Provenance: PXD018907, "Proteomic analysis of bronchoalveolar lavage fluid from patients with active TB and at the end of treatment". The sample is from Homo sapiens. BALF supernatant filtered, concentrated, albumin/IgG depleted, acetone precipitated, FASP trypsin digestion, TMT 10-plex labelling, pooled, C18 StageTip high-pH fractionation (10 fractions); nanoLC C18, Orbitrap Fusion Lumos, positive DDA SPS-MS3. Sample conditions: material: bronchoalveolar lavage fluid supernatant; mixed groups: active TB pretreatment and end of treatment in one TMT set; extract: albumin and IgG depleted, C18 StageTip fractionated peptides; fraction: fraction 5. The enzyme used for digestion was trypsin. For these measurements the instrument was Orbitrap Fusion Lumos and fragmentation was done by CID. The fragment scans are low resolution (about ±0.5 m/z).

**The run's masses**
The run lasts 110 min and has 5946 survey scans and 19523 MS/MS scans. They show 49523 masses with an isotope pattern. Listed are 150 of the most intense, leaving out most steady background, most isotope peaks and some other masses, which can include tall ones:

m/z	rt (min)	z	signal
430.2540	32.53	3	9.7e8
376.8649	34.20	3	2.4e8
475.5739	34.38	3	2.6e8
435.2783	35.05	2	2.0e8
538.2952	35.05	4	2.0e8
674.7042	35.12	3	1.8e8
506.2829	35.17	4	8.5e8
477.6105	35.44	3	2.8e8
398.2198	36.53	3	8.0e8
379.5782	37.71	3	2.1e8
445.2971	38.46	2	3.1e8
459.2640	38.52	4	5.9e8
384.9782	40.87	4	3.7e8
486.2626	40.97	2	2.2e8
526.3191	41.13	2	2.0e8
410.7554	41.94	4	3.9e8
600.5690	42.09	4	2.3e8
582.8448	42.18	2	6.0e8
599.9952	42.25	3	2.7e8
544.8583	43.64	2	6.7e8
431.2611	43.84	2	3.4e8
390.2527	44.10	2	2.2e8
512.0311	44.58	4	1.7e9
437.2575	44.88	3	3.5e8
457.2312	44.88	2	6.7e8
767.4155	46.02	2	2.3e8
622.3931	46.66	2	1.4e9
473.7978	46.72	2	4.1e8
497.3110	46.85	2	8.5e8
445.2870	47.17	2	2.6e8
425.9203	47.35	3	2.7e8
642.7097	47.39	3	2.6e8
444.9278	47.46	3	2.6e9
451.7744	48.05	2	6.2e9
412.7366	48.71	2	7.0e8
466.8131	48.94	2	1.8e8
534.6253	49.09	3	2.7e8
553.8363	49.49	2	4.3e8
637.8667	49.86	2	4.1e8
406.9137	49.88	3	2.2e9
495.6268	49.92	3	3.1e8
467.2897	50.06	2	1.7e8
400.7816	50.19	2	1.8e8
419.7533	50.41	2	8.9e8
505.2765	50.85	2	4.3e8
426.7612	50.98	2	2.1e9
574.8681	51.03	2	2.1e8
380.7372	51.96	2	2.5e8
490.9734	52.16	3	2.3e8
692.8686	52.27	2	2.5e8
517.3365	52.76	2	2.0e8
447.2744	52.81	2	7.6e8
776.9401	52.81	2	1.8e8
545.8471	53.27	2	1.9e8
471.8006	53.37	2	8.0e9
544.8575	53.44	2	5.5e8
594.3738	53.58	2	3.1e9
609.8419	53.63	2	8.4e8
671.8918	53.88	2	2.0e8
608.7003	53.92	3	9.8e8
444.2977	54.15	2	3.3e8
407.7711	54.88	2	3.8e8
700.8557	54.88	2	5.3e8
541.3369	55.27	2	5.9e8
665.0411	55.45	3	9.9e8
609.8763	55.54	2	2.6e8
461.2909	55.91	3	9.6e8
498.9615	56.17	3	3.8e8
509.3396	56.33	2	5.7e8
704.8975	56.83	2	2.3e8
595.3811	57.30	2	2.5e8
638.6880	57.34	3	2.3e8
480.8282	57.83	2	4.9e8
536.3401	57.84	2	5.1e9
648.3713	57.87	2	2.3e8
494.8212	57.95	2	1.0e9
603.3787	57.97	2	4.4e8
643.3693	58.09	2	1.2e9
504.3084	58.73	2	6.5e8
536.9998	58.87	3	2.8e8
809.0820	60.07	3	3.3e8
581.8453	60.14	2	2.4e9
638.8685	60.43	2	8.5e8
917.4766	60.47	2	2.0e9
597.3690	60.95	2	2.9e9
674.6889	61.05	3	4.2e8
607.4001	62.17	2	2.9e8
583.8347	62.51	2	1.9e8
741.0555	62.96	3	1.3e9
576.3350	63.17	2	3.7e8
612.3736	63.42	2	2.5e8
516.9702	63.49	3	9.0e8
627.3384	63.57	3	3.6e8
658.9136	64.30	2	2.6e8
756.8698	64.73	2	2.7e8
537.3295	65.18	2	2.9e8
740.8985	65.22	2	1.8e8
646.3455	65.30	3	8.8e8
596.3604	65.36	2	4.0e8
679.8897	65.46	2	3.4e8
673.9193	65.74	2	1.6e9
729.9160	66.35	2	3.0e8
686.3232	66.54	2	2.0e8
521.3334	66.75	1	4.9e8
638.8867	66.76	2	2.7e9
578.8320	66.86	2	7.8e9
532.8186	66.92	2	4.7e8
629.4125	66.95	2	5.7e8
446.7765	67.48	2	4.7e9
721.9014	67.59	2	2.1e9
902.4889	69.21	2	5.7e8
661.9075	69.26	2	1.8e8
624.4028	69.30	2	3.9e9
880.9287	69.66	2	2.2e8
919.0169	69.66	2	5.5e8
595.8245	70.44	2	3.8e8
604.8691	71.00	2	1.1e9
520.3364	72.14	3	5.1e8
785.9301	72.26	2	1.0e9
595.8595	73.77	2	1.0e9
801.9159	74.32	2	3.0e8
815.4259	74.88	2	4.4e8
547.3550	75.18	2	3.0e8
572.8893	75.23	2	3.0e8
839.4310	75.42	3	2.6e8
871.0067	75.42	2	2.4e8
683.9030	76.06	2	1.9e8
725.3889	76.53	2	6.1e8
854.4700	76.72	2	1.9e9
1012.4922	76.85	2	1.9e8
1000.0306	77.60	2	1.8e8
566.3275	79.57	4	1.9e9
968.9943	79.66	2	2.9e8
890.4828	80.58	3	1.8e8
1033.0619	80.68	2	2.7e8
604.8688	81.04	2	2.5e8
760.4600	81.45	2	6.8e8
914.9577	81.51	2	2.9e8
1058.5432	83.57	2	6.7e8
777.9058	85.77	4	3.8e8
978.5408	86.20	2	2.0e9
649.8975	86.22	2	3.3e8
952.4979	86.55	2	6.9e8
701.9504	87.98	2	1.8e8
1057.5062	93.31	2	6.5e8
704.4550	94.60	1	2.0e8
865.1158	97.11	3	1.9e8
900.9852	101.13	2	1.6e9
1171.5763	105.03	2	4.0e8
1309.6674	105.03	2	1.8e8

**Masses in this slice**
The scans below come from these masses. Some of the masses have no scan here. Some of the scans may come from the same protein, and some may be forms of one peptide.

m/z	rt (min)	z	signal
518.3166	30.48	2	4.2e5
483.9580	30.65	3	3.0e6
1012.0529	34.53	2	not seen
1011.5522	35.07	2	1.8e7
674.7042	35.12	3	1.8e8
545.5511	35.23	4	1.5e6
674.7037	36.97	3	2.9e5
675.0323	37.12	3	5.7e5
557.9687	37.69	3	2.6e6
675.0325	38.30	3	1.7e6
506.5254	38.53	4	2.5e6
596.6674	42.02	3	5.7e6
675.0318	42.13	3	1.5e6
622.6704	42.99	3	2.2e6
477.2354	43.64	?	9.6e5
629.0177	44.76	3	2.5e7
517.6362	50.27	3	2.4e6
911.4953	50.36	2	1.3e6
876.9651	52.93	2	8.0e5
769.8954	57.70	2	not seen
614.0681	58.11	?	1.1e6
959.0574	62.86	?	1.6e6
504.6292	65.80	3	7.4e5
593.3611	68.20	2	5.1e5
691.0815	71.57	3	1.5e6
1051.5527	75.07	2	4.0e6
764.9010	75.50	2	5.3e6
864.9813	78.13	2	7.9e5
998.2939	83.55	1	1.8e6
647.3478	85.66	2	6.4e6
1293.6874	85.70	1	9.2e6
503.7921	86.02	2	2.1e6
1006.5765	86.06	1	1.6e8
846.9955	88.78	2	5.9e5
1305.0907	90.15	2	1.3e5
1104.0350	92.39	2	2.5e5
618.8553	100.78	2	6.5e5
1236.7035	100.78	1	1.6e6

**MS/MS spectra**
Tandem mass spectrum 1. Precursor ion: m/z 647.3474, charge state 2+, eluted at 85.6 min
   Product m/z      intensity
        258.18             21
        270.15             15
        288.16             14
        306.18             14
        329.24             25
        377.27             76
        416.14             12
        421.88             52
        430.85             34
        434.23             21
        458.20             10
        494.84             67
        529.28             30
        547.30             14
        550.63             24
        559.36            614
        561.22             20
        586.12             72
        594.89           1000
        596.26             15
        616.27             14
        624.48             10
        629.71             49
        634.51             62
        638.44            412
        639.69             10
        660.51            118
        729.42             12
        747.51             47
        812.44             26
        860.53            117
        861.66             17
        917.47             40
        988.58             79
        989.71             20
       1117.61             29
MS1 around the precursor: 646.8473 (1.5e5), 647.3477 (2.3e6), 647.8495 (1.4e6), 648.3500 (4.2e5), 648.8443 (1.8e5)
Assignments:
| m/z | ion |
|---|---|
| 306.18 | y_3 |
| 377.27 | b_1 |
| 434.23 | y_4 |
| 529.28 | y_5-H2O |
| 561.22 | b_3 |
| 616.27 | y_6-H2O |
| 638.44 | precursor-H2O++ |
| 660.51 | b_4 |
| 729.42 | b_5-H2O |
| 747.51 | b_5 |
| 860.53 | b_6 |
| 861.66 | b_6 isotope |
| 917.47 | y_9 |
| 988.58 | b_7 |
| 989.71 | b_7 isotope |
| 1117.61 | b_8 |
Ranked matches:
- [+229.1629]-FPSVSLQEAS - 99%
Source protein: Proline-rich protein 4 (PRR4, Q16378)

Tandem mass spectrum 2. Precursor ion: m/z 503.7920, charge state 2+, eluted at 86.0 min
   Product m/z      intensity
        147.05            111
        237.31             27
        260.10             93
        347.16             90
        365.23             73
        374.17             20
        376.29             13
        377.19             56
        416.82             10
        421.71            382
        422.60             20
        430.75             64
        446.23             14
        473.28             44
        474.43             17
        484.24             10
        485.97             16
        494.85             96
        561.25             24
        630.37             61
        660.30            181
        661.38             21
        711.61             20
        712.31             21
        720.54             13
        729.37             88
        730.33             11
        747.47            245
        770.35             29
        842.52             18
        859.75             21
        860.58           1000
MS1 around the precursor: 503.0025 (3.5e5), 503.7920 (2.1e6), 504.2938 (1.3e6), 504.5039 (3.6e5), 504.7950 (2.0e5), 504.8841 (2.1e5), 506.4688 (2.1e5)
Relative to scan 1, the neutral mass is about 287.11 Da lighter. Shared peaks include scan 1's b_1, b_3, b_4, b_5 and b_6. Moved by the same mass: that scan's y_4 to 147.05 (y_1 here), y_9 to 630.37 (y_6 here).
Assignments:
| m/z | ion |
|---|---|
| 147.05 | y_1 |
| 260.10 | y_2 |
| 347.16 | y_3 |
| 377.19 | b_1 |
| 494.85 | precursor-H2O++ |
| 561.25 | b_3 |
| 630.37 | y_6 |
| 660.30 | b_4 |
| 661.38 | b_4 isotope |
| 729.37 | b_5-H2O |
| 747.47 | b_5 |
| 842.52 | b_6-H2O |
| 860.58 | b_6 |
Ranked matches:
- [+229.1629]-FPSVSLQ - 99%
Source protein: Proline-rich protein 4 (PRR4, Q16378)

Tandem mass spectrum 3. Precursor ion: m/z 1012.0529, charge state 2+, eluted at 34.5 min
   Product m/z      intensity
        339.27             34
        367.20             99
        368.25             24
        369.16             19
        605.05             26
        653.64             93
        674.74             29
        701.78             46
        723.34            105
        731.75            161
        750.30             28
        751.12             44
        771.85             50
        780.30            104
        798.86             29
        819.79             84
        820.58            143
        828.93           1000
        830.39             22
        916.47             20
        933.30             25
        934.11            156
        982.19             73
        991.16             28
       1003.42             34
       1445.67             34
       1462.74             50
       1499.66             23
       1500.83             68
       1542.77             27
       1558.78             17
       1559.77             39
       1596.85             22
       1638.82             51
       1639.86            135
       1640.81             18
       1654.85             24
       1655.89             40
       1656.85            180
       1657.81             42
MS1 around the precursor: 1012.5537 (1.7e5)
Assignments:
| m/z | ion |
|---|---|
| 339.27 | a_1 |
| 367.20 | b_1 |
| 368.25 | b_1 isotope |
| 369.16 | y_3 |
| 731.75 | y_12++ |
| 780.30 | y_13++ |
| 828.93 | y_14++ |
| 1445.67 | y_12-NH3 |
| 1462.74 | y_12 |
| 1542.77 | y_13-NH3 |
| 1559.77 | y_13 |
| 1638.82 | y_14-H2O |
| 1639.86 | y_14-NH3 |
| 1640.81 | y_14-NH3 isotope |
| 1654.85 | b_12 |
| 1656.85 | y_14 |
| 1657.81 | y_14 isotope |
Ranked matches:
- [+229.1629]-HPPPPPFQN[+0.9840]QQRPPR - 20%
- [+229.1629]-HPPPPPFQNQ[+0.9840]QRPPR - 15%
- [+229.1629]-HPPPPPFQ[+0.9840]NQQRPPR - 15%
- [+229.1629]-HPPPPPFQNQQ[+0.9840]RPPR - 10%
Source protein: Proline-rich protein 4 (PRR4, Q16378), if the peptide is right

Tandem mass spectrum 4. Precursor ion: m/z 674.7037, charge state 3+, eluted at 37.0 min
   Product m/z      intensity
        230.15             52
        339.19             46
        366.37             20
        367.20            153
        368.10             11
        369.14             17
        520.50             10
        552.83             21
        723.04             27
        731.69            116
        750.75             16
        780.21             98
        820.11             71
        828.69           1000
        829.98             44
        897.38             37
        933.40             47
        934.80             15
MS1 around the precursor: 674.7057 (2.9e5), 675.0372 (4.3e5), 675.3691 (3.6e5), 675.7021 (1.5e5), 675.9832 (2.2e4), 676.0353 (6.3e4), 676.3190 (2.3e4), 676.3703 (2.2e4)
Assignments:
| m/z | ion |
|---|---|
| 339.19 | a_1 |
| 367.20 | b_1 |
| 368.10 | b_1 isotope |
| 369.14 | y_3 |
| 552.83 | y_14+++ |
| 731.69 | y_12++ |
| 780.21 | y_13++ |
| 828.69 | y_14++ |
Ranked matches:
- [+229.1629]-HPPPPPFQNQQRPPR - 90%
Source protein: Proline-rich protein 4 (PRR4, Q16378)

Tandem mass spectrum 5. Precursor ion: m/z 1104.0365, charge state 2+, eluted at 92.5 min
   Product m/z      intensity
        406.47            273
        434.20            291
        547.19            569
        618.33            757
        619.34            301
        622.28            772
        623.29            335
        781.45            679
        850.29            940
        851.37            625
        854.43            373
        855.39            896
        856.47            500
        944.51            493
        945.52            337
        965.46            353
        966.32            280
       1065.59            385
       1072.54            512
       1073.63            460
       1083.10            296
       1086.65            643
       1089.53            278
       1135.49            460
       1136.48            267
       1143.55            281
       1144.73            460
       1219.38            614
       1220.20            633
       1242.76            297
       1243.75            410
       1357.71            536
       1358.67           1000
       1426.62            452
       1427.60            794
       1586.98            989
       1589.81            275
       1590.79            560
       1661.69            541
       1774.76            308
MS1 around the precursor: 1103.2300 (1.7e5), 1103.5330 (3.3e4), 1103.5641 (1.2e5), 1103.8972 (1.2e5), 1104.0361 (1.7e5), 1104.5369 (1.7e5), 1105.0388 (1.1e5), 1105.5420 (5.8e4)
Assignments:
| m/z | ion |
|---|---|
| 434.20 | b_2 |
| 547.19 | b_3 |
| 618.33 | b_4 |
| 619.34 | b_4 isotope |
| 622.28 | y_5 |
| 623.29 | y_5 isotope |
| 781.45 | b_5 |
| 850.29 | y_7 |
| 851.37 | y_7 isotope |
| 944.51 | b_6 |
| 945.52 | b_6 isotope |
| 965.46 | y_8 |
| 1072.54 | b_7 |
| 1135.49 | y_10 |
| 1136.48 | y_10 isotope |
| 1143.55 | b_8 |
| 1242.76 | b_9 |
| 1357.71 | b_10 |
| 1426.62 | y_12 |
| 1589.81 | y_13 |
Ranked matches:
- [+229.1629]-GFLAYYQAVDLDEC[+57.0215]ASR - 99%
Source protein: Complement C1r subcomponent (C1R, P00736)

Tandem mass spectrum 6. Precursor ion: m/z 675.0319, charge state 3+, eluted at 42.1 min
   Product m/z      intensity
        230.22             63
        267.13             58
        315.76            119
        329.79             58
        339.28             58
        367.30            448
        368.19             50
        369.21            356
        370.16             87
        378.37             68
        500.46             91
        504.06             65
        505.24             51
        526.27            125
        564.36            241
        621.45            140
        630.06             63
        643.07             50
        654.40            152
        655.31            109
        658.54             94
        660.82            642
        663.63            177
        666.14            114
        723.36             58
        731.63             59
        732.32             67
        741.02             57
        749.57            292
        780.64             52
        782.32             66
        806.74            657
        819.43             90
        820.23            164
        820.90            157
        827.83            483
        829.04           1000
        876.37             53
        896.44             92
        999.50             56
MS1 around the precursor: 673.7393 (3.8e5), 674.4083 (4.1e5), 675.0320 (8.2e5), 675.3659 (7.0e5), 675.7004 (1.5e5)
Against scan 4, this peptide measures about 0.98 Da heavier. The peaks in common include that scan's b_1, y_3, y_13++ and y_14++.
Assignments:
| m/z | ion |
|---|---|
| 329.79 | b_4++ |
| 339.28 | a_1 |
| 367.30 | b_1 |
| 368.19 | b_1 isotope |
| 369.21 | y_3 |
| 370.16 | y_3 isotope |
| 378.37 | b_5++ |
| 500.46 | b_7++ |
| 526.27 | y_4 |
| 564.36 | b_8++ |
| 621.45 | b_9++ |
| 654.40 | y_5 |
| 749.57 | b_11++ |
| 780.64 | y_13++ |
| 782.32 | y_6 |
| 819.43 | b_12-NH3++ or b_12-H2O++ |
| 827.83 | b_12++ |
| 829.04 | y_14++ |
| 876.37 | b_13++ |
| 896.44 | y_7 |
| 999.50 | b_7 |
Ranked matches:
- [+229.1629]-HPPPPPFQNQQR[+0.9840]PPR - 85%
Source protein: Proline-rich protein 4 (PRR4, Q16378)

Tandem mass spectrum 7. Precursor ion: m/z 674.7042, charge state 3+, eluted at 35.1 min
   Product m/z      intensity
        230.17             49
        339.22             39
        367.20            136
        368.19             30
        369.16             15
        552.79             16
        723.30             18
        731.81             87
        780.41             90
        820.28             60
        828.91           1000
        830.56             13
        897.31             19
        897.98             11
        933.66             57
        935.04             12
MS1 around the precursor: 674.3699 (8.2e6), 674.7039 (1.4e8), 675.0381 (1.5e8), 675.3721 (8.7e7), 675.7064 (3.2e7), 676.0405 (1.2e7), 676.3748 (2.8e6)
The same precursor as scan 4, but 2 min earlier. Shared peaks include scan 4's b_1, y_12++, y_13++ and y_14++.
Assignments:
| m/z | ion |
|---|---|
| 339.22 | a_1 |
| 367.20 | b_1 |
| 368.19 | b_1 isotope |
| 731.81 | y_12++ |
| 780.41 | y_13++ |
| 828.91 | y_14++ |
Ranked matches:
- [+229.1629]-HPPPPPFQNQQRPPR - 90%
Source protein: Proline-rich protein 4 (PRR4, Q16378)

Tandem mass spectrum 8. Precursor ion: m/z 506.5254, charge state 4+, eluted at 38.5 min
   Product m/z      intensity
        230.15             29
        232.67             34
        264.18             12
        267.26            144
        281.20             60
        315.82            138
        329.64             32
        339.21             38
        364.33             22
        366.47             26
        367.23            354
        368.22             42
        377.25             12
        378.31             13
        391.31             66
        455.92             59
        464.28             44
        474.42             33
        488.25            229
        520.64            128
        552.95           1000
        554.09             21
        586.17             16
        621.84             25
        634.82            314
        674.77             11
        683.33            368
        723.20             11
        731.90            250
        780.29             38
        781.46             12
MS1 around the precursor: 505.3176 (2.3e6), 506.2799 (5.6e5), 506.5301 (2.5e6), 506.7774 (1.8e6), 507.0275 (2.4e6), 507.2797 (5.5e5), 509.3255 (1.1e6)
Same neutral mass as scan 6, in a different charge state, but 4 min earlier. A modification may sit on another residue here, which would move the fragments between the two sites. Shared peaks include scan 6's b_1, b_4++, b_9++ and y_13++.
Assignments:
| m/z | ion |
|---|---|
| 232.67 | b_2++ |
| 281.20 | b_3++ |
| 329.64 | b_4++ |
| 339.21 | a_1 |
| 367.23 | b_1 |
| 368.22 | b_1 isotope |
| 464.28 | b_2 |
| 488.25 | y_12+++ |
| 520.64 | y_13+++ |
| 621.84 | b_9++ |
| 634.82 | y_10++ |
| 683.33 | y_11++ |
| 731.90 | y_12++ |
| 780.29 | y_13++ |
Ranked matches:
- [+229.1629]-HPPPPPFQN[+0.9840]QQRPPR - 80%
- [+229.1629]-HPPPPPFQ[+0.9840]NQQRPPR - 5%
Source protein: Proline-rich protein 4 (PRR4, Q16378)

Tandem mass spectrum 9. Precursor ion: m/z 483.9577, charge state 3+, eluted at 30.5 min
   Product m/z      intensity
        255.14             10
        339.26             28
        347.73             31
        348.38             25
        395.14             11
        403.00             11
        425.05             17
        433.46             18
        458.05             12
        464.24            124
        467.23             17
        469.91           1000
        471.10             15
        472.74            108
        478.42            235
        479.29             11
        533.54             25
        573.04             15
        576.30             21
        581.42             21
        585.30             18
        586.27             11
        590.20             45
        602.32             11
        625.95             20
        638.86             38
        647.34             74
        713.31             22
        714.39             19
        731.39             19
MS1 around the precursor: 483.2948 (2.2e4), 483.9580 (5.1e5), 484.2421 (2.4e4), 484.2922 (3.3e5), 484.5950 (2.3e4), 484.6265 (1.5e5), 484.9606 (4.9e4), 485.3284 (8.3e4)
Assignments:
| m/z | ion |
|---|---|
| 348.38 | y_6-H2O++ |
| 478.42 | precursor-H2O+++ |
| 533.54 | b_7++ |
| 581.42 | b_3 |
| 590.20 | b_8++ |
| 713.31 | y_6 |
Ranked matches:
- [+229.1629]-R[+0.9840]GHRQLSLPR - 40%
- [+229.1629]-RGHRQ[+0.9840]LSLPR - 40%
- [+229.1629]-RGHR[+0.9840]QLSLPR - 5%
Source protein: Proline-rich protein 4 (PRR4, Q16378)

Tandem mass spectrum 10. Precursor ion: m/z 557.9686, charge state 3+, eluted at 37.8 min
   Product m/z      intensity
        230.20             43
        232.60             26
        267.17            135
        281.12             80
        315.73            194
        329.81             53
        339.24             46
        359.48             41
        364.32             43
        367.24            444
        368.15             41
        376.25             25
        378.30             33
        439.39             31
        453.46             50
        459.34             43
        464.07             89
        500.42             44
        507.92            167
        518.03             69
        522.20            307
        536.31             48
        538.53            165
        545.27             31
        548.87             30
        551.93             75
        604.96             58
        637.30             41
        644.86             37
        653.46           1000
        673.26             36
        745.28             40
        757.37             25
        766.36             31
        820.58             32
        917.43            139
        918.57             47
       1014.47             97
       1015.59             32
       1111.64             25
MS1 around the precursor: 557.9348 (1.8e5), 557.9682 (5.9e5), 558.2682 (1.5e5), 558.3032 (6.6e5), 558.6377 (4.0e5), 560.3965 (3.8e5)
Compared with scan 4, the neutral mass is about 350.21 Da lighter. Shared peaks include that scan's b_1. Moved by the same mass, divided by the ion's charge: that scan's y_13++ to 604.96 (y_10++ here), y_14++ to 653.46 (y_11++ here).
Assignments:
| m/z | ion |
|---|---|
| 232.60 | b_2++ |
| 281.12 | b_3++ |
| 329.81 | b_4++ |
| 339.24 | a_1 |
| 367.24 | b_1 |
| 368.15 | b_1 isotope |
| 378.30 | b_5++ |
| 459.34 | y_7++ |
| 464.07 | b_2 |
| 500.42 | b_7++ |
| 507.92 | y_8++ |
| 545.27 | y_4 |
| 604.96 | y_10++ |
| 653.46 | y_11++ |
| 673.26 | y_5 |
| 917.43 | y_7 |
| 918.57 | y_7 isotope |
| 1014.47 | y_8 |
| 1015.59 | y_8 isotope |
| 1111.64 | y_9 |
Ranked matches:
- [+229.1629]-HPPPPPFQNQQR - 99%
Source protein: Proline-rich protein 4 (PRR4, Q16378)

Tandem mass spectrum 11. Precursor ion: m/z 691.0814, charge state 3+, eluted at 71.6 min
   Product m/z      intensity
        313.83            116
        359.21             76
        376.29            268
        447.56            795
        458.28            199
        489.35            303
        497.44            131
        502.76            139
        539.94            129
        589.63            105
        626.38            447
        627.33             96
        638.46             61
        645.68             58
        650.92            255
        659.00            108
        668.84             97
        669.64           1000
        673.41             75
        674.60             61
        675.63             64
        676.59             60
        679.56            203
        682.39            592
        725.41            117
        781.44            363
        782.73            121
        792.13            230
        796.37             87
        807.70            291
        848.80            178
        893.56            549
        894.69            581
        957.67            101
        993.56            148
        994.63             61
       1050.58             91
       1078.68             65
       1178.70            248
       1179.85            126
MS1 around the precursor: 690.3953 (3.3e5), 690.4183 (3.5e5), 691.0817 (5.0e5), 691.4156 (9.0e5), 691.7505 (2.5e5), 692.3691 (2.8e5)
Assignments:
| m/z | ion |
|---|---|
| 313.83 | y_3++ |
| 359.21 | b_1 |
| 376.29 | y_1 |
| 447.56 | y_6++ |
| 458.28 | b_2 |
| 489.35 | y_2 |
| 497.44 | b_7++ |
| 539.94 | y_8++ |
| 589.63 | y_9++ or b_9++ |
| 626.38 | y_3 |
| 627.33 | y_3 isotope |
| 638.46 | b_10++ |
| 725.41 | y_4 |
| 781.44 | b_5 |
| 792.13 | b_13++ |
| 796.37 | y_5 |
| 807.70 | y_13++ |
| 893.56 | y_6 |
| 894.69 | b_6 |
| 993.56 | b_7 |
| 994.63 | b_7 isotope |
| 1050.58 | b_8 |
| 1078.68 | y_8 |
| 1178.70 | b_9 |
| 1179.85 | b_9 isotope |
Ranked matches:
- [+229.1629]-EVPPELVGQPAVHLK[+229.1629] - 99%
Source protein: Calpain-1 catalytic subunit (CAPN1, P07384)

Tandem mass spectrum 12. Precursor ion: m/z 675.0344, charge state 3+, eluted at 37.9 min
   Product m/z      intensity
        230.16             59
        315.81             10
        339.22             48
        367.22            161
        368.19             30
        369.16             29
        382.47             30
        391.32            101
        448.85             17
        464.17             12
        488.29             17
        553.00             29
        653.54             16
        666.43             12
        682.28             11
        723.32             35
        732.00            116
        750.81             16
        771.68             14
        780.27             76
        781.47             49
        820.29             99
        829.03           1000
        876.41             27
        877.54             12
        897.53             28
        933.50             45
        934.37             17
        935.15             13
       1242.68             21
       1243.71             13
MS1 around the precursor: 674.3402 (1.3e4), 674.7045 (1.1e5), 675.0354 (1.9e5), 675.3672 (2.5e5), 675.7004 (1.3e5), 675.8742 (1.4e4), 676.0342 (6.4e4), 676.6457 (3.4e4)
Same precursor as scan 6, but 4 min earlier. A modification may sit on another residue here, which would move the fragments between the two sites. The peaks in common include that scan's b_1, b_13++, y_13++ and y_14++.
Assignments:
| m/z | ion |
|---|---|
| 339.22 | a_1 |
| 367.22 | b_1 |
| 368.19 | b_1 isotope |
| 391.32 | y_6++ or y_9+++ |
| 732.00 | y_12++ |
| 780.27 | y_13++ |
| 820.29 | y_14-H2O++ or y_14-NH3++ |
| 829.03 | y_14++ |
| 876.41 | b_13++ |
| 1242.68 | b_9 |
| 1243.71 | b_9 isotope |
Ranked matches:
- [+229.1629]-HPPPPPFQN[+0.9840]QQRPPR - 95%
Source protein: Proline-rich protein 4 (PRR4, Q16378)

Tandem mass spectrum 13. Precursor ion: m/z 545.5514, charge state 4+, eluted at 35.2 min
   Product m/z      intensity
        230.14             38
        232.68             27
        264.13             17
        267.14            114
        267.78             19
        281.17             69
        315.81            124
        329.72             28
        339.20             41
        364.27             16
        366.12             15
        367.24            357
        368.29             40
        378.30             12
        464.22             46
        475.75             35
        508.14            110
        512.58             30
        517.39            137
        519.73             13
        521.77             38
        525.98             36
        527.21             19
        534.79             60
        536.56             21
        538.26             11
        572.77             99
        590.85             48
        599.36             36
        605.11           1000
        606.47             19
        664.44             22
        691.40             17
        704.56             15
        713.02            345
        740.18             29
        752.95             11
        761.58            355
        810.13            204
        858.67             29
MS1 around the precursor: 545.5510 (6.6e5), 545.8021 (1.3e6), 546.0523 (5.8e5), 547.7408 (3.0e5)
Assignments:
| m/z | ion |
|---|---|
| 232.68 | b_2++ |
| 281.17 | b_3++ |
| 329.72 | b_4++ |
| 339.20 | a_1 |
| 367.24 | b_1 |
| 368.29 | b_1 isotope |
| 464.22 | b_2 |
| 475.75 | y_11+++ |
| 508.14 | y_12+++ |
| 572.77 | y_14+++ |
| 590.85 | y_9++ |
| 605.11 | y_15+++ |
| 713.02 | y_11++ |
| 761.58 | y_12++ |
| 810.13 | y_13++ |
| 858.67 | y_14++ |
Ranked matches:
- [+229.1629]-HPPPPPFQN[+0.9840]QQRPPRR - 40%
- [+229.1629]-HPPPPPFQ[+0.9840]NQQRPPRR - 20%
- [+229.1629]-HPPPPPFQNQ[+0.9840]QRPPRR - 15%
- [+229.1629]-HPPPPPFQNQQRPPR[+0.9840]R - 5%
Source protein: Proline-rich protein 4 (PRR4, Q16378), if the peptide is right

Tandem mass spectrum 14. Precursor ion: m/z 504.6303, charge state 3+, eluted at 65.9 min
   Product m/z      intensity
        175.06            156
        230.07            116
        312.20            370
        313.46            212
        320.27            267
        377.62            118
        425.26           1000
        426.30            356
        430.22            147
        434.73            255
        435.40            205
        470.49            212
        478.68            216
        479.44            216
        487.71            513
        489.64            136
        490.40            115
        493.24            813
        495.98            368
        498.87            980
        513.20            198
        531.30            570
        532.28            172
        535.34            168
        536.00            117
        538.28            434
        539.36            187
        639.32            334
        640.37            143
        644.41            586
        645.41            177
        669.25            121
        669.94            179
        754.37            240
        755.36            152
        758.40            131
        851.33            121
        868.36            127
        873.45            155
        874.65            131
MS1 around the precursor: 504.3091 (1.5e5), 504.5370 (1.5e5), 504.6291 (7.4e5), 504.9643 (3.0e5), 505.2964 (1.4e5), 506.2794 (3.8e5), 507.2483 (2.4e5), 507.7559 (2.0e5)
Assignments:
| m/z | ion |
|---|---|
| 175.06 | y_1 |
| 312.20 | y_2 |
| 320.27 | y_5++ |
| 377.62 | y_6++ |
| 425.26 | y_3 |
| 426.30 | y_3 isotope |
| 430.22 | b_2 |
| 434.73 | y_7++ |
| 487.71 | b_7++ |
| 498.87 | precursor-H2O+++ |
| 513.20 | b_3-H2O |
| 531.30 | b_3 |
| 532.28 | b_3 isotope |
| 535.34 | b_8-H2O++ |
| 538.28 | y_4 |
| 539.36 | y_4 isotope |
| 639.32 | y_5 |
| 640.37 | y_5 isotope |
| 644.41 | b_4 |
| 645.41 | b_4 isotope |
| 669.25 | b_10++ |
| 754.37 | y_6 |
| 755.36 | y_6 isotope |
| 758.40 | b_5 |
| 868.36 | y_7 |
| 873.45 | b_6 |
Ranked matches:
- [+229.1629]-SLTLNDTLLHR - 99%
Source protein: Calpain-1 catalytic subunit (CAPN1, P07384)

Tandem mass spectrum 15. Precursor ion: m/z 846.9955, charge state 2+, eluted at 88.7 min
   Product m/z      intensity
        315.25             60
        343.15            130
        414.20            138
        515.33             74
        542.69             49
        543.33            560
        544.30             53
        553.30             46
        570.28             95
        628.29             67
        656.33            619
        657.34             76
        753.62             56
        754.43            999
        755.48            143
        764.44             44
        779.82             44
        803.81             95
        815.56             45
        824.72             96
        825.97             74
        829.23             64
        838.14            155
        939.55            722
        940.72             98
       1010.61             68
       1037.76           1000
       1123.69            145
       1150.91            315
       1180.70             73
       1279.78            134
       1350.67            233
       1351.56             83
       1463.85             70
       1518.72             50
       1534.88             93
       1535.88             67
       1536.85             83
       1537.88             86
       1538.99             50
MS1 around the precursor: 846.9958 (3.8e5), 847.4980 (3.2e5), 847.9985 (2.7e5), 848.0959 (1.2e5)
Assignments:
| m/z | ion |
|---|---|
| 315.25 | a_1 |
| 343.15 | b_1 |
| 414.20 | b_2 |
| 515.33 | a_3 |
| 543.33 | b_3 |
| 544.30 | b_3 isotope |
| 553.30 | y_5-NH3 |
| 570.28 | y_5 |
| 628.29 | a_4 |
| 656.33 | b_4 |
| 657.34 | b_4 isotope |
| 753.62 | b_5 |
| 754.43 | y_7 |
| 755.48 | y_7 isotope |
| 824.72 | b_6 |
| 838.14 | precursor-H2O++ |
| 939.55 | b_7 |
| 1010.61 | b_8 |
| 1037.76 | y_10 |
| 1123.69 | b_9 |
| 1150.91 | y_11 |
| 1180.70 | b_10 |
| 1279.78 | y_12 |
| 1350.67 | y_13 |
| 1351.56 | y_13 isotope |
| 1518.72 | b_13 |
Ranked matches:
- [+229.1629]-LAELPADALGPLQR - 99%
Source protein: Insulin-like growth factor-binding protein complex acid labile subunit (IGFALS, P35858)

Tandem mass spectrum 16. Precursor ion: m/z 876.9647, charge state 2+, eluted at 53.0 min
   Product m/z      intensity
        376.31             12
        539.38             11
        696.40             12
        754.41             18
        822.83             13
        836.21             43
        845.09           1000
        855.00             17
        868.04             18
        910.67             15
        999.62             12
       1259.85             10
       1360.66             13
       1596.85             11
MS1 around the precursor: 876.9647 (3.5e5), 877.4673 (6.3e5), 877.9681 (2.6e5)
Assignments:
| m/z | ion |
|---|---|
| 376.31 | y_1 |
| 539.38 | y_2 |
| 696.40 | b_4 |
| 754.41 | y_4 |
| 836.21 | y_5-NH3 |
| 999.62 | b_7 |
Ranked matches:
- [+229.1629]-YTTTM[+15.9949]GVNTYK[+229.1629] - 90%
Source protein: Complement C1r subcomponent (C1R, P00736)

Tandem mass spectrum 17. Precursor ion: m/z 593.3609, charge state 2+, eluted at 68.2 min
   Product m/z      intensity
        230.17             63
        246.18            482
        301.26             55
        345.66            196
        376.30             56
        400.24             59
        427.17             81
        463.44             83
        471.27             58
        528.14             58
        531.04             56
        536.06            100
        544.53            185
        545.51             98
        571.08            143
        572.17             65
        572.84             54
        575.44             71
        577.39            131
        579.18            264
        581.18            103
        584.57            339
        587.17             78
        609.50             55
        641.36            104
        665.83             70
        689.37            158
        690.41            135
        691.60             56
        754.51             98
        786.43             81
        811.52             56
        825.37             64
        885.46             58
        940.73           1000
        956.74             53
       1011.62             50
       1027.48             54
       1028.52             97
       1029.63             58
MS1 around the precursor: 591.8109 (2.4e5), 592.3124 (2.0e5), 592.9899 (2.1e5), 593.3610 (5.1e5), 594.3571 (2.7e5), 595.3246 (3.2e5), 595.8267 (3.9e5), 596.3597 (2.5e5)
Assignments:
| m/z | ion |
|---|---|
| 246.18 | y_2 |
| 301.26 | b_1 |
| 400.24 | b_2 |
| 471.27 | b_3 |
| 584.57 | precursor-H2O++ |
| 641.36 | b_5 |
| 754.51 | b_6 |
| 786.43 | y_8 |
| 825.37 | b_7 |
| 885.46 | y_9 |
| 940.73 | b_8 |
| 1011.62 | b_9 |
Ranked matches:
- [+229.1629]-AVAGLLADAR - 99%
Source protein: Proteasome subunit alpha type-3 (PSMA3, P25788)

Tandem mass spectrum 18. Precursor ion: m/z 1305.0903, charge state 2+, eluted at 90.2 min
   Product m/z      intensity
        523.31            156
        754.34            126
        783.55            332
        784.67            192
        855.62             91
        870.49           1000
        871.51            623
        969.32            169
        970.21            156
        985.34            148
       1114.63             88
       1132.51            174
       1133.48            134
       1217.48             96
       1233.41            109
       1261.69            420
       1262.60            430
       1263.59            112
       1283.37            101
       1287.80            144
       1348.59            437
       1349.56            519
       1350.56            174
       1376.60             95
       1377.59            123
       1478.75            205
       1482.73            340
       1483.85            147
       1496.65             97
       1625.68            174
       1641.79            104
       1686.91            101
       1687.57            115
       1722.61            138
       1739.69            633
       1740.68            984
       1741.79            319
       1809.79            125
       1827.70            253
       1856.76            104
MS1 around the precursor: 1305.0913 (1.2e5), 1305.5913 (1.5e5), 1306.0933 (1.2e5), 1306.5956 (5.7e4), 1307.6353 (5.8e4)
Assignments:
| m/z | ion |
|---|---|
| 523.31 | y_2 |
| 754.34 | b_4 |
| 783.55 | y_4 |
| 784.67 | y_4 isotope |
| 870.49 | y_5 |
| 871.51 | y_5 isotope |
| 969.32 | b_6 |
| 1114.63 | y_7 |
| 1132.51 | b_7 |
| 1133.48 | b_7 isotope |
| 1233.41 | b_8 |
| 1261.69 | y_8 |
| 1348.59 | b_9 |
| 1376.60 | y_9 |
| 1722.61 | b_12-NH3 |
| 1739.69 | b_12 |
| 1809.79 | b_13-NH3 |
Ranked matches:
- [+229.1629]-C[+57.0215]C[+57.0215]GFTNYTDFEDSPYFK[+229.1629] - 99%
Source protein: Tetraspanin-1 (TSPAN1, O60635)

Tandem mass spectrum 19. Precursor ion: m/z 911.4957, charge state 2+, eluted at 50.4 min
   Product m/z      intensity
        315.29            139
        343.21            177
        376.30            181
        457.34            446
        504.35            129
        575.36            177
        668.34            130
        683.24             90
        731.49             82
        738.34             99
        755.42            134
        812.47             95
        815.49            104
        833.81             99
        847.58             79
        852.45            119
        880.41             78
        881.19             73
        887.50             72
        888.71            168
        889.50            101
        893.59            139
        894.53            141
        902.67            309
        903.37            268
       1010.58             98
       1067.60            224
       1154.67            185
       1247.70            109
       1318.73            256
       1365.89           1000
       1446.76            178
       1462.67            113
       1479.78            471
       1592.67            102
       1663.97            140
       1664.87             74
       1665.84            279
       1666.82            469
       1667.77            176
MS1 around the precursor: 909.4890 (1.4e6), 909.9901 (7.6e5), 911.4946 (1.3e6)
Assignments:
| m/z | ion |
|---|---|
| 315.29 | a_1 |
| 343.21 | b_1 |
| 376.30 | y_1 |
| 457.34 | b_2 |
| 504.35 | y_2 |
| 575.36 | y_3 |
| 668.34 | b_4 |
| 683.24 | y_11++ |
| 731.49 | y_12-H2O++ |
| 738.34 | b_5-NH3 or y_4 |
| 755.42 | b_5 |
| 812.47 | b_6 |
| 852.45 | y_5 or b_7-NH3 |
| 902.67 | precursor-H2O++ |
| 1010.58 | y_7 |
| 1067.60 | y_8 |
| 1154.67 | y_9 |
| 1247.70 | b_10 |
| 1318.73 | b_11 |
| 1365.89 | y_11 |
| 1446.76 | b_12 |
| 1462.67 | y_12-NH3 |
| 1479.78 | y_12 |
Ranked matches:
- [+229.1629]-INPNSGGTNYAQK[+229.1629] - 99%
Source protein: Immunoglobulin heavy variable 1-2 (IGHV1-2, P23083)

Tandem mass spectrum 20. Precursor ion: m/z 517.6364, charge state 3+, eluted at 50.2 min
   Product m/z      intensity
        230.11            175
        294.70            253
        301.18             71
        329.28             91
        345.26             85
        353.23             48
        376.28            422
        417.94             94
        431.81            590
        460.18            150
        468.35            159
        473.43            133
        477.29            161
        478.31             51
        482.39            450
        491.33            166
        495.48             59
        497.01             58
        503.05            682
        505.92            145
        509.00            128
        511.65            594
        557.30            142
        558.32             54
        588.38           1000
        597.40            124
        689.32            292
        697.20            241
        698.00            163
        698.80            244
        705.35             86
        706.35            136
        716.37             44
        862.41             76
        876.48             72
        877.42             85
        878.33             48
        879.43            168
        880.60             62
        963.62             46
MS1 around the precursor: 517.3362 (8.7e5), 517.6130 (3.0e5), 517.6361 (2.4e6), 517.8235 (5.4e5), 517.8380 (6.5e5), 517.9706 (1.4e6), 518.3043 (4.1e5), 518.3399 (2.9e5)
Assignments:
| m/z | ion |
|---|---|
| 294.70 | y_3++ |
| 345.26 | y_4++ |
| 376.28 | y_1 |
| 431.81 | b_5++ |
| 473.43 | b_6-H2O++ or y_2-H2O |
| 482.39 | b_6++ |
| 491.33 | y_2 |
| 511.65 | precursor-H2O+++ |
| 588.38 | y_3 |
| 689.32 | y_4 |
| 716.37 | b_4-NH3 |
| 862.41 | b_5 |
| 963.62 | b_6 |
Ranked matches:
- [+229.1629]-RFTVETPDK[+229.1629] - 99%
Source protein: Thyroxine-binding globulin (SERPINA7, P05543)

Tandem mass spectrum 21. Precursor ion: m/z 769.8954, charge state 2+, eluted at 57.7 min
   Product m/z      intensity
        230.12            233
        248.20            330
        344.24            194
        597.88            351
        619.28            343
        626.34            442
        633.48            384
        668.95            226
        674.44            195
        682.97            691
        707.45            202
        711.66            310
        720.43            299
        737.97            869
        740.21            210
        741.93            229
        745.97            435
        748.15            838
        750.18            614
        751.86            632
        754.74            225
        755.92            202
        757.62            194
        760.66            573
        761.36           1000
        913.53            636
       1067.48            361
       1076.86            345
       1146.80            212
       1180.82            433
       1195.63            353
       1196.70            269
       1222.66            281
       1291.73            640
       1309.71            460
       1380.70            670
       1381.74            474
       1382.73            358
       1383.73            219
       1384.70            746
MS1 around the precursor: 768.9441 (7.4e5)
Assignments:
| m/z | ion |
|---|---|
| 619.28 | b_5 |
| 626.34 | y_6 |
| 750.18 | b_6 |
| 760.66 | precursor-H2O++ |
| 913.53 | b_7 |
| 1067.48 | b_9 |
| 1180.82 | b_10 |
| 1222.66 | y_12 |
Ranked matches:
- [+229.1629]-SGGSTMYPGLPSR - 99%
Source protein: Actin-related protein 2 (ACTR2, P61160)

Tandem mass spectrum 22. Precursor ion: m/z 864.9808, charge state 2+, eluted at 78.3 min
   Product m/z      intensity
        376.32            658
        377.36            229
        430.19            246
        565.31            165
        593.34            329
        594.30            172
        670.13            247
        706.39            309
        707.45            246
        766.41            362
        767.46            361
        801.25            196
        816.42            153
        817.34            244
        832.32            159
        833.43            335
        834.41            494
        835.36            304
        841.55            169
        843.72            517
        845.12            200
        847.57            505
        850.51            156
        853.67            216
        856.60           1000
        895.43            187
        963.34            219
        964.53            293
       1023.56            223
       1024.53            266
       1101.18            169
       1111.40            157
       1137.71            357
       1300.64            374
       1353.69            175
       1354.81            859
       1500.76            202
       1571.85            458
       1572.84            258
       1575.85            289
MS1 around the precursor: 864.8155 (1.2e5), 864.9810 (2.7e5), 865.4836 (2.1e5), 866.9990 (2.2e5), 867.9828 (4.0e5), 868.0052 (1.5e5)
Assignments:
| m/z | ion |
|---|---|
| 376.32 | y_1 |
| 377.36 | y_1 isotope |
| 430.19 | b_2 |
| 565.31 | a_3 |
| 593.34 | b_3 |
| 594.30 | b_3 isotope |
| 706.39 | b_4 |
| 766.41 | y_4 |
| 816.42 | b_5-H2O |
| 834.41 | b_5 |
| 835.36 | b_5 isotope |
| 895.43 | y_5 |
| 1023.56 | y_6 |
| 1353.69 | b_9 |
Ranked matches:
- [+229.1629]-SIYLQEFQDK[+229.1629] - 99%
Source protein: Src kinase-associated phosphoprotein 2 (SKAP2, O75563)

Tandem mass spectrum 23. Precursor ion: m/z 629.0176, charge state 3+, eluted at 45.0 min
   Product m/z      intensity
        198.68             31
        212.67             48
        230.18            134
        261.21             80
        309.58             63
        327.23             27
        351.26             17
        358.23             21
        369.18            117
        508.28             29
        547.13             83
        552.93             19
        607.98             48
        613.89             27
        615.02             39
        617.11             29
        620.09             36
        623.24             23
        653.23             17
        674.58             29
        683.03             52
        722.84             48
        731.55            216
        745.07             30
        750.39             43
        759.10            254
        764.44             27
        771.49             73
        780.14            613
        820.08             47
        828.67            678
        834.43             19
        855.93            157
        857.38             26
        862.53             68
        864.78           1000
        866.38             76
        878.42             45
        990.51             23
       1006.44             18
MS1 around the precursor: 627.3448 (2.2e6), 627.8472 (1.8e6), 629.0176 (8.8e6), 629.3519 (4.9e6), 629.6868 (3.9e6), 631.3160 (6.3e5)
Relative to scan 4, this peptide measures about 137.06 Da lighter. The peaks in common include that scan's y_3, y_12++ and y_13++.
Assignments:
| m/z | ion |
|---|---|
| 261.21 | b_3++ |
| 327.23 | b_1 |
| 351.26 | y_3-H2O |
| 369.18 | y_3 |
| 508.28 | y_4-NH3 |
| 607.98 | b_9-H2O++ |
| 617.11 | b_9++ |
| 623.24 | precursor-H2O+++ |
| 683.03 | y_11++ |
| 731.55 | y_12++ |
| 759.10 | b_11++ |
| 764.44 | y_6-NH3 |
| 780.14 | y_13++ |
| 855.93 | b_13++ |
| 862.53 | b_6 |
| 878.42 | y_7-NH3 |
| 990.51 | b_7 |
Ranked matches:
- [+229.1629]-PPPPPFQNQQRPPR - 99%
Source protein: Proline-rich protein 4 (PRR4, Q16378)

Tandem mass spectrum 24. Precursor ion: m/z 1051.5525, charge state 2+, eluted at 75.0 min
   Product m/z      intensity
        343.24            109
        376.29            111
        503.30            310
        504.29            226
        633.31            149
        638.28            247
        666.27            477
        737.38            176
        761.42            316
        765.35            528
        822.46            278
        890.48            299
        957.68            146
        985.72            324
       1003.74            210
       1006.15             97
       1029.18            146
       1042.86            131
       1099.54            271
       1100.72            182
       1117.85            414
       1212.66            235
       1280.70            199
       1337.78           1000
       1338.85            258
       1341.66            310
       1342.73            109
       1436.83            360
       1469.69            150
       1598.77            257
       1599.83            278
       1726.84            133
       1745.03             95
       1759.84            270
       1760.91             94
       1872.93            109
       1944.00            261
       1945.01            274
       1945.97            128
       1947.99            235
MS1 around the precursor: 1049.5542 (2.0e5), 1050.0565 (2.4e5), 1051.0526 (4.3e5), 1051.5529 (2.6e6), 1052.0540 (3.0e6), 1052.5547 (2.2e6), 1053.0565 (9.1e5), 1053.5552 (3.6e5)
Assignments:
| m/z | ion |
|---|---|
| 343.24 | b_1 |
| 376.29 | y_1 |
| 503.30 | b_2 |
| 504.29 | y_2 |
| 633.31 | y_3 |
| 638.28 | a_3 |
| 666.27 | b_3 |
| 737.38 | a_4 |
| 761.42 | y_4 |
| 765.35 | b_4 |
| 822.46 | b_5 |
| 890.48 | y_5 |
| 1003.74 | y_6 |
| 1042.86 | precursor-H2O++ |
| 1099.54 | b_7 |
| 1100.72 | b_7 isotope |
| 1117.85 | y_7 |
| 1212.66 | b_8 |
| 1280.70 | y_8 |
| 1337.78 | y_9 |
| 1338.85 | y_9 isotope |
| 1341.66 | b_9 |
| 1342.73 | b_9 isotope |
| 1436.83 | y_10 |
| 1469.69 | b_10 |
| 1598.77 | b_11 |
| 1599.83 | y_11 |
| 1726.84 | b_12 |
| 1759.84 | y_12 |
| 1760.91 | y_12 isotope |
Ranked matches:
- [+229.1629]-LC[+57.0215]YVGYNIEQEQK[+229.1629] - 99%
Source protein: Actin-related protein 2 (ACTR2, P61160)

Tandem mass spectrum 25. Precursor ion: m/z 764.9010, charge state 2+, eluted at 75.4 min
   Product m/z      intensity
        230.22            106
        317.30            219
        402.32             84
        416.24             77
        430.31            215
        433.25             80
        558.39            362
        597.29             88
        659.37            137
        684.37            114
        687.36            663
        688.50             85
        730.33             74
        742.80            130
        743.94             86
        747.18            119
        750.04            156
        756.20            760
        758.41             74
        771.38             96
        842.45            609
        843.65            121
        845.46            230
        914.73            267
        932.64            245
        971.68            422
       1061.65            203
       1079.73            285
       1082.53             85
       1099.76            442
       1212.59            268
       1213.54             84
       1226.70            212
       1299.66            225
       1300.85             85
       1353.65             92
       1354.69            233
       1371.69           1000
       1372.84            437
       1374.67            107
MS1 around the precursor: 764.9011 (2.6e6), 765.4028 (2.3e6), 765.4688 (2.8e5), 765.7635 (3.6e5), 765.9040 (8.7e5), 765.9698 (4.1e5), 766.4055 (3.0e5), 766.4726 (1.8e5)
Assignments:
| m/z | ion |
|---|---|
| 317.30 | b_1 |
| 402.32 | a_2 |
| 430.31 | b_2 |
| 433.25 | y_3-NH3 |
| 558.39 | b_3 |
| 597.29 | y_4 |
| 659.37 | a_4 |
| 684.37 | y_5 |
| 687.36 | b_4 |
| 688.50 | b_4 isotope |
| 730.33 | a_5 |
| 756.20 | precursor-H2O++ |
| 758.41 | b_5 |
| 771.38 | y_6 |
| 842.45 | y_7 |
| 845.46 | b_6 |
| 932.64 | b_7 |
| 971.68 | y_8 |
| 1061.65 | b_8-H2O |
| 1079.73 | b_8 |
| 1082.53 | y_9-NH3 |
| 1099.76 | y_9 |
| 1212.59 | y_10 |
| 1213.54 | y_10 isotope |
| 1226.70 | b_9 |
| 1354.69 | b_10 |
Ranked matches:
- [+229.1629]-SLQEASSFFQR - 99%
Source protein: Proline-rich protein 4 (PRR4, Q16378)

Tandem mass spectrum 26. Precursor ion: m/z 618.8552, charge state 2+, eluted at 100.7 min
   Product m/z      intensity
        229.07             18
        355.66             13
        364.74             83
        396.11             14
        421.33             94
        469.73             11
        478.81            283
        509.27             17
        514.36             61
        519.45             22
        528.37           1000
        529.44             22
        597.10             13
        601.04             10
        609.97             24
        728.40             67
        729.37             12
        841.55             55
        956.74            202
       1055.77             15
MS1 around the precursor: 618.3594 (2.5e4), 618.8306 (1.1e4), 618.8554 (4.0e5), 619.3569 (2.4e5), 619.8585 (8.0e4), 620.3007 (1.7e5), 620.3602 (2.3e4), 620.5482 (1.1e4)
Assignments:
| m/z | ion |
|---|---|
| 528.37 | b_3 |
| 529.44 | b_3 isotope |
| 609.97 | precursor-H2O++ |
| 728.40 | b_5 |
| 729.37 | b_5 isotope |
| 841.55 | b_6 |
| 956.74 | b_7 |
Ranked matches:
- [+229.1629]-ALNSIIDVY - 99%
Source protein: Protein S100-A8 (S100A8, P05109)

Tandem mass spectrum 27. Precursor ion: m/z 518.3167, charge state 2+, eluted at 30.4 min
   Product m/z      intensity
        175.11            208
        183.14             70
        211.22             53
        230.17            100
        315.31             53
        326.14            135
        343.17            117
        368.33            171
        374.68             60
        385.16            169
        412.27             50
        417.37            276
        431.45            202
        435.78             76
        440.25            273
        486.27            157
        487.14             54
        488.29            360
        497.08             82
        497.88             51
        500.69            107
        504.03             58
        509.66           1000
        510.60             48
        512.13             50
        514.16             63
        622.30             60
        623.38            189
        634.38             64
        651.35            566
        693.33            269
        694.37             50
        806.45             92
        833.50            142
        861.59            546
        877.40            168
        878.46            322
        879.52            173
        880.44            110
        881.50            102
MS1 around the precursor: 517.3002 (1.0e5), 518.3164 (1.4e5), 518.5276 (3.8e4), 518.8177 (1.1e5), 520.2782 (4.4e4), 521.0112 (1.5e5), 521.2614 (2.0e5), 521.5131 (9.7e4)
Assignments:
| m/z | ion |
|---|---|
| 175.11 | y_1 |
| 315.31 | a_1 |
| 326.14 | b_4++ |
| 343.17 | b_1 |
| 374.68 | b_5++ |
| 385.16 | y_3 |
| 431.45 | b_6++ |
| 486.27 | a_3 |
| 509.66 | precursor-H2O++ |
| 514.16 | b_3 |
| 623.38 | a_4 |
| 634.38 | b_4-NH3 |
| 651.35 | b_4 |
| 693.33 | y_6 |
| 694.37 | y_6 isotope |
| 833.50 | a_6 |
| 861.59 | b_6 |
Ranked matches:
- [+229.1629]-LGNHPIR - 85%
Source protein: Complement C1r subcomponent (C1R, P00736)

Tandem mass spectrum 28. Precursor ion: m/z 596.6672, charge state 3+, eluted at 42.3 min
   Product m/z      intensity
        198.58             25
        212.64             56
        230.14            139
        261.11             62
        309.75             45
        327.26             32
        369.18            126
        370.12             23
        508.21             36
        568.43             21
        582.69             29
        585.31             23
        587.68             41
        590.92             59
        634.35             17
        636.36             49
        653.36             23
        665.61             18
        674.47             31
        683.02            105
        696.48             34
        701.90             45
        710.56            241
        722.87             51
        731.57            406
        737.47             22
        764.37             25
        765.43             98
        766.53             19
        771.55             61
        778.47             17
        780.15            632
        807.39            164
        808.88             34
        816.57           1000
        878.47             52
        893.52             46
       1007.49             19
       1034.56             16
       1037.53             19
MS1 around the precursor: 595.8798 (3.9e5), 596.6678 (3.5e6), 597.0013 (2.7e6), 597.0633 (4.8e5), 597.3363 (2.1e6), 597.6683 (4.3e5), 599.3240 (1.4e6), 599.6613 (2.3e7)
Relative to scan 23, this peptide measures about 97.05 Da lighter. The peaks in common include scan 23's b_1, y_3, y_11++ and y_12++. Moved by the same mass, divided by the ion's charge: scan 23's b_6 to 765.43 (b_5 here), b_7 to 893.52 (b_6 here), b_9++ to 568.43 (b_8++ here), b_11++ to 710.56 (b_10++ here), b_13++ to 807.39 (b_12++ here).
Assignments:
| m/z | ion |
|---|---|
| 327.26 | b_1 |
| 369.18 | y_3 |
| 370.12 | y_3 isotope |
| 508.21 | y_4-NH3 |
| 568.43 | b_8++ |
| 590.92 | precursor-H2O+++ |
| 636.36 | y_5-NH3 |
| 653.36 | y_5 |
| 683.02 | y_11++ |
| 710.56 | b_10++ |
| 731.57 | y_12++ |
| 737.47 | a_5 |
| 764.37 | y_6-NH3 |
| 765.43 | b_5 |
| 766.53 | b_5 isotope |
| 807.39 | b_12++ |
| 878.47 | y_7-NH3 |
| 893.52 | b_6 |
| 1007.49 | b_7 |
Ranked matches:
- [+229.1629]-PPPPFQNQQRPPR - 99%
Source protein: Proline-rich protein 4 (PRR4, Q16378)

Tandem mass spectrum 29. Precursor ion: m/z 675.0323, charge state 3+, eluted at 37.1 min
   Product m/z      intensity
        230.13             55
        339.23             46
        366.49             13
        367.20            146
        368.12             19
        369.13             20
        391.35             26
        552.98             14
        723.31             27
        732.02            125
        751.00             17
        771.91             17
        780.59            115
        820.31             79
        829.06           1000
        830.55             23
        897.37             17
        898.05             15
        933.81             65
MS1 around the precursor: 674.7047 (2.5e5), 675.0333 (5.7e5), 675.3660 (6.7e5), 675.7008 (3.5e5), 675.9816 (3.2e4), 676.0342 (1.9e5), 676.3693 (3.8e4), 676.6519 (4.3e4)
Same precursor as scan 6, but 5 min earlier. A modification may sit on another residue here, which would move the fragments between the two sites. Shared peaks include that scan's b_1, y_3, y_13++ and y_14++.
Assignments:
| m/z | ion |
|---|---|
| 339.23 | a_1 |
| 367.20 | b_1 |
| 368.12 | b_1 isotope |
| 369.13 | y_3 |
| 732.02 | y_12++ |
| 780.59 | y_13++ |
| 829.06 | y_14++ |
Ranked matches:
- [+229.1629]-HPPPPPFQN[+0.9840]QQRPPR - 65%
- [+229.1629]-HPPPPPFQ[+0.9840]NQQRPPR - 10%
- [+229.1629]-HPPPPPFQNQ[+0.9840]QRPPR - 5%
- [+229.1629]-HPPPPPFQNQQ[+0.9840]RPPR - 5%
Source protein: Proline-rich protein 4 (PRR4, Q16378)

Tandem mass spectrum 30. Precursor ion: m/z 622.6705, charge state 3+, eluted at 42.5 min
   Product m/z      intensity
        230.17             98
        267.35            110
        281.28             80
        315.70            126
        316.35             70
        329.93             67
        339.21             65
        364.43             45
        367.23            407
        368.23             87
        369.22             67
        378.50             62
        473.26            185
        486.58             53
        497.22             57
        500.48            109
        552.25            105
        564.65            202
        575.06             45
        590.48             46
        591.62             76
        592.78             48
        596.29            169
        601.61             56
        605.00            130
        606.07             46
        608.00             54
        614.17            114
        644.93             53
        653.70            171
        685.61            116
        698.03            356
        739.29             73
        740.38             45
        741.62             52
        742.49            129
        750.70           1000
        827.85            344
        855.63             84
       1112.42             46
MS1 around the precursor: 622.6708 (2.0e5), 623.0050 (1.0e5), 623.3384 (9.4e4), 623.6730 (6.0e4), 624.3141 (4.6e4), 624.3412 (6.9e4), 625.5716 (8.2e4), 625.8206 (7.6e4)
Against scan 4, the neutral mass is about 156.10 Da lighter. Recurring here: scan 4's b_1. Shifted by that mass, divided by the ion's charge: that scan's y_12++ to 653.70 (y_11++ here), y_14++ to 750.70 (y_13++ here).
Assignments:
| m/z | ion |
|---|---|
| 281.28 | b_3++ |
| 329.93 | b_4++ |
| 339.21 | a_1 |
| 367.23 | b_1 |
| 368.23 | b_1 isotope |
| 378.50 | b_5++ |
| 497.22 | y_4 |
| 500.48 | b_7++ |
| 552.25 | b_12+++ |
| 564.65 | b_8++ |
| 596.29 | y_10-NH3++ or y_10-H2O++ |
| 605.00 | y_10++ |
| 653.70 | y_11++ |
| 685.61 | b_10++ |
| 739.29 | y_6 |
| 740.38 | y_6 isotope |
| 750.70 | y_13++ |
| 827.85 | b_12++ |
Ranked matches:
- [+229.1629]-HPPPPPFQNQQRPP - 99%
Source protein: Proline-rich protein 4 (PRR4, Q16378)

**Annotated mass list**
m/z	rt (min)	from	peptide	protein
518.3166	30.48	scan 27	[+229.1629]-LGNHPIR	C1R
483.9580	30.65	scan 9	[+229.1629]-R[+0.9840]GHRQLSLPR (site uncertain)	PRR4
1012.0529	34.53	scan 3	[+229.1629]-HPPPPPFQN[+0.9840]QQRPPR (only a guess)	PRR4, if the peptide is right
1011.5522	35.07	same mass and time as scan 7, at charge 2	[+229.1629]-HPPPPPFQNQQRPPR	PRR4
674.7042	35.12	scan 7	[+229.1629]-HPPPPPFQNQQRPPR	PRR4
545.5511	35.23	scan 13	[+229.1629]-HPPPPPFQN[+0.9840]QQRPPRR (only a guess)	PRR4, if the peptide is right
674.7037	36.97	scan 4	[+229.1629]-HPPPPPFQNQQRPPR	PRR4
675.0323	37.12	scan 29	[+229.1629]-HPPPPPFQN[+0.9840]QQRPPR (site uncertain)	PRR4
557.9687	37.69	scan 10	[+229.1629]-HPPPPPFQNQQR	PRR4
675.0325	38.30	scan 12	[+229.1629]-HPPPPPFQN[+0.9840]QQRPPR	PRR4
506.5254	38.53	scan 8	[+229.1629]-HPPPPPFQN[+0.9840]QQRPPR (site uncertain)	PRR4
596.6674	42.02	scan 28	[+229.1629]-PPPPFQNQQRPPR	PRR4
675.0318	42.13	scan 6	[+229.1629]-HPPPPPFQNQQR[+0.9840]PPR	PRR4
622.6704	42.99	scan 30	[+229.1629]-HPPPPPFQNQQRPP	PRR4
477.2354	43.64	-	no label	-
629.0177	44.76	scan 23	[+229.1629]-PPPPPFQNQQRPPR	PRR4
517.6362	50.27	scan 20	[+229.1629]-RFTVETPDK[+229.1629]	SERPINA7
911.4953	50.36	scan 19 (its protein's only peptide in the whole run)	[+229.1629]-INPNSGGTNYAQK[+229.1629]	IGHV1-2 (rests on one peptide)
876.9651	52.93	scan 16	[+229.1629]-YTTTM[+15.9949]GVNTYK[+229.1629]	C1R
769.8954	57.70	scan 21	[+229.1629]-SGGSTMYPGLPSR	ACTR2
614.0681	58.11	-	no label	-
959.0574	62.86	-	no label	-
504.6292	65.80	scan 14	[+229.1629]-SLTLNDTLLHR	CAPN1
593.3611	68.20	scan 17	[+229.1629]-AVAGLLADAR	PSMA3
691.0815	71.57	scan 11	[+229.1629]-EVPPELVGQPAVHLK[+229.1629]	CAPN1
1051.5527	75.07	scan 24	[+229.1629]-LC[+57.0215]YVGYNIEQEQK[+229.1629]	ACTR2
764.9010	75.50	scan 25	[+229.1629]-SLQEASSFFQR	PRR4
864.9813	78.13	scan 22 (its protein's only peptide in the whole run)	[+229.1629]-SIYLQEFQDK[+229.1629]	SKAP2 (rests on one peptide)
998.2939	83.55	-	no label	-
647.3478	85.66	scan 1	[+229.1629]-FPSVSLQEAS	PRR4
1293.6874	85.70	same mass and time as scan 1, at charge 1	[+229.1629]-FPSVSLQEAS	PRR4
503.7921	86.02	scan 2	[+229.1629]-FPSVSLQ	PRR4
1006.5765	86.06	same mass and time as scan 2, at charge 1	[+229.1629]-FPSVSLQ	PRR4
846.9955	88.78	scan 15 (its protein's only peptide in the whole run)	[+229.1629]-LAELPADALGPLQR	IGFALS (rests on one peptide)
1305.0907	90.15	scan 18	[+229.1629]-C[+57.0215]C[+57.0215]GFTNYTDFEDSPYFK[+229.1629]	TSPAN1
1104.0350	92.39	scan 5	[+229.1629]-GFLAYYQAVDLDEC[+57.0215]ASR	C1R
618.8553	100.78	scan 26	[+229.1629]-ALNSIIDVY	S100A8
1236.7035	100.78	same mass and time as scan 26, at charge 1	[+229.1629]-ALNSIIDVY	S100A8

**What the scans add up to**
- Scans 1, 2, 4, 6, 7, 8, 9, 10, 12, 23, 25, 28, 29 and 30: 9 peptides of Proline-rich protein 4 (PRR4, Q16378). These scans cover residues 82-121 of its 134 residues. Scans 3 and 13 may belong here too.
- Scans 5, 16 and 27: 3 peptides of Complement C1r subcomponent (C1R, P00736). These scans cover residues 133-149, 389-399 and 532-538 of its 705 residues.
- Scans 11 and 14: 2 peptides of Calpain-1 catalytic subunit (CAPN1, P07384). These scans cover residues 123-133 and 447-461 of its 714 residues.
- Scans 21 and 24: 2 peptides of Actin-related protein 2 (ACTR2, P61160). These scans cover residues 220-232 and 304-316 of its 394 residues.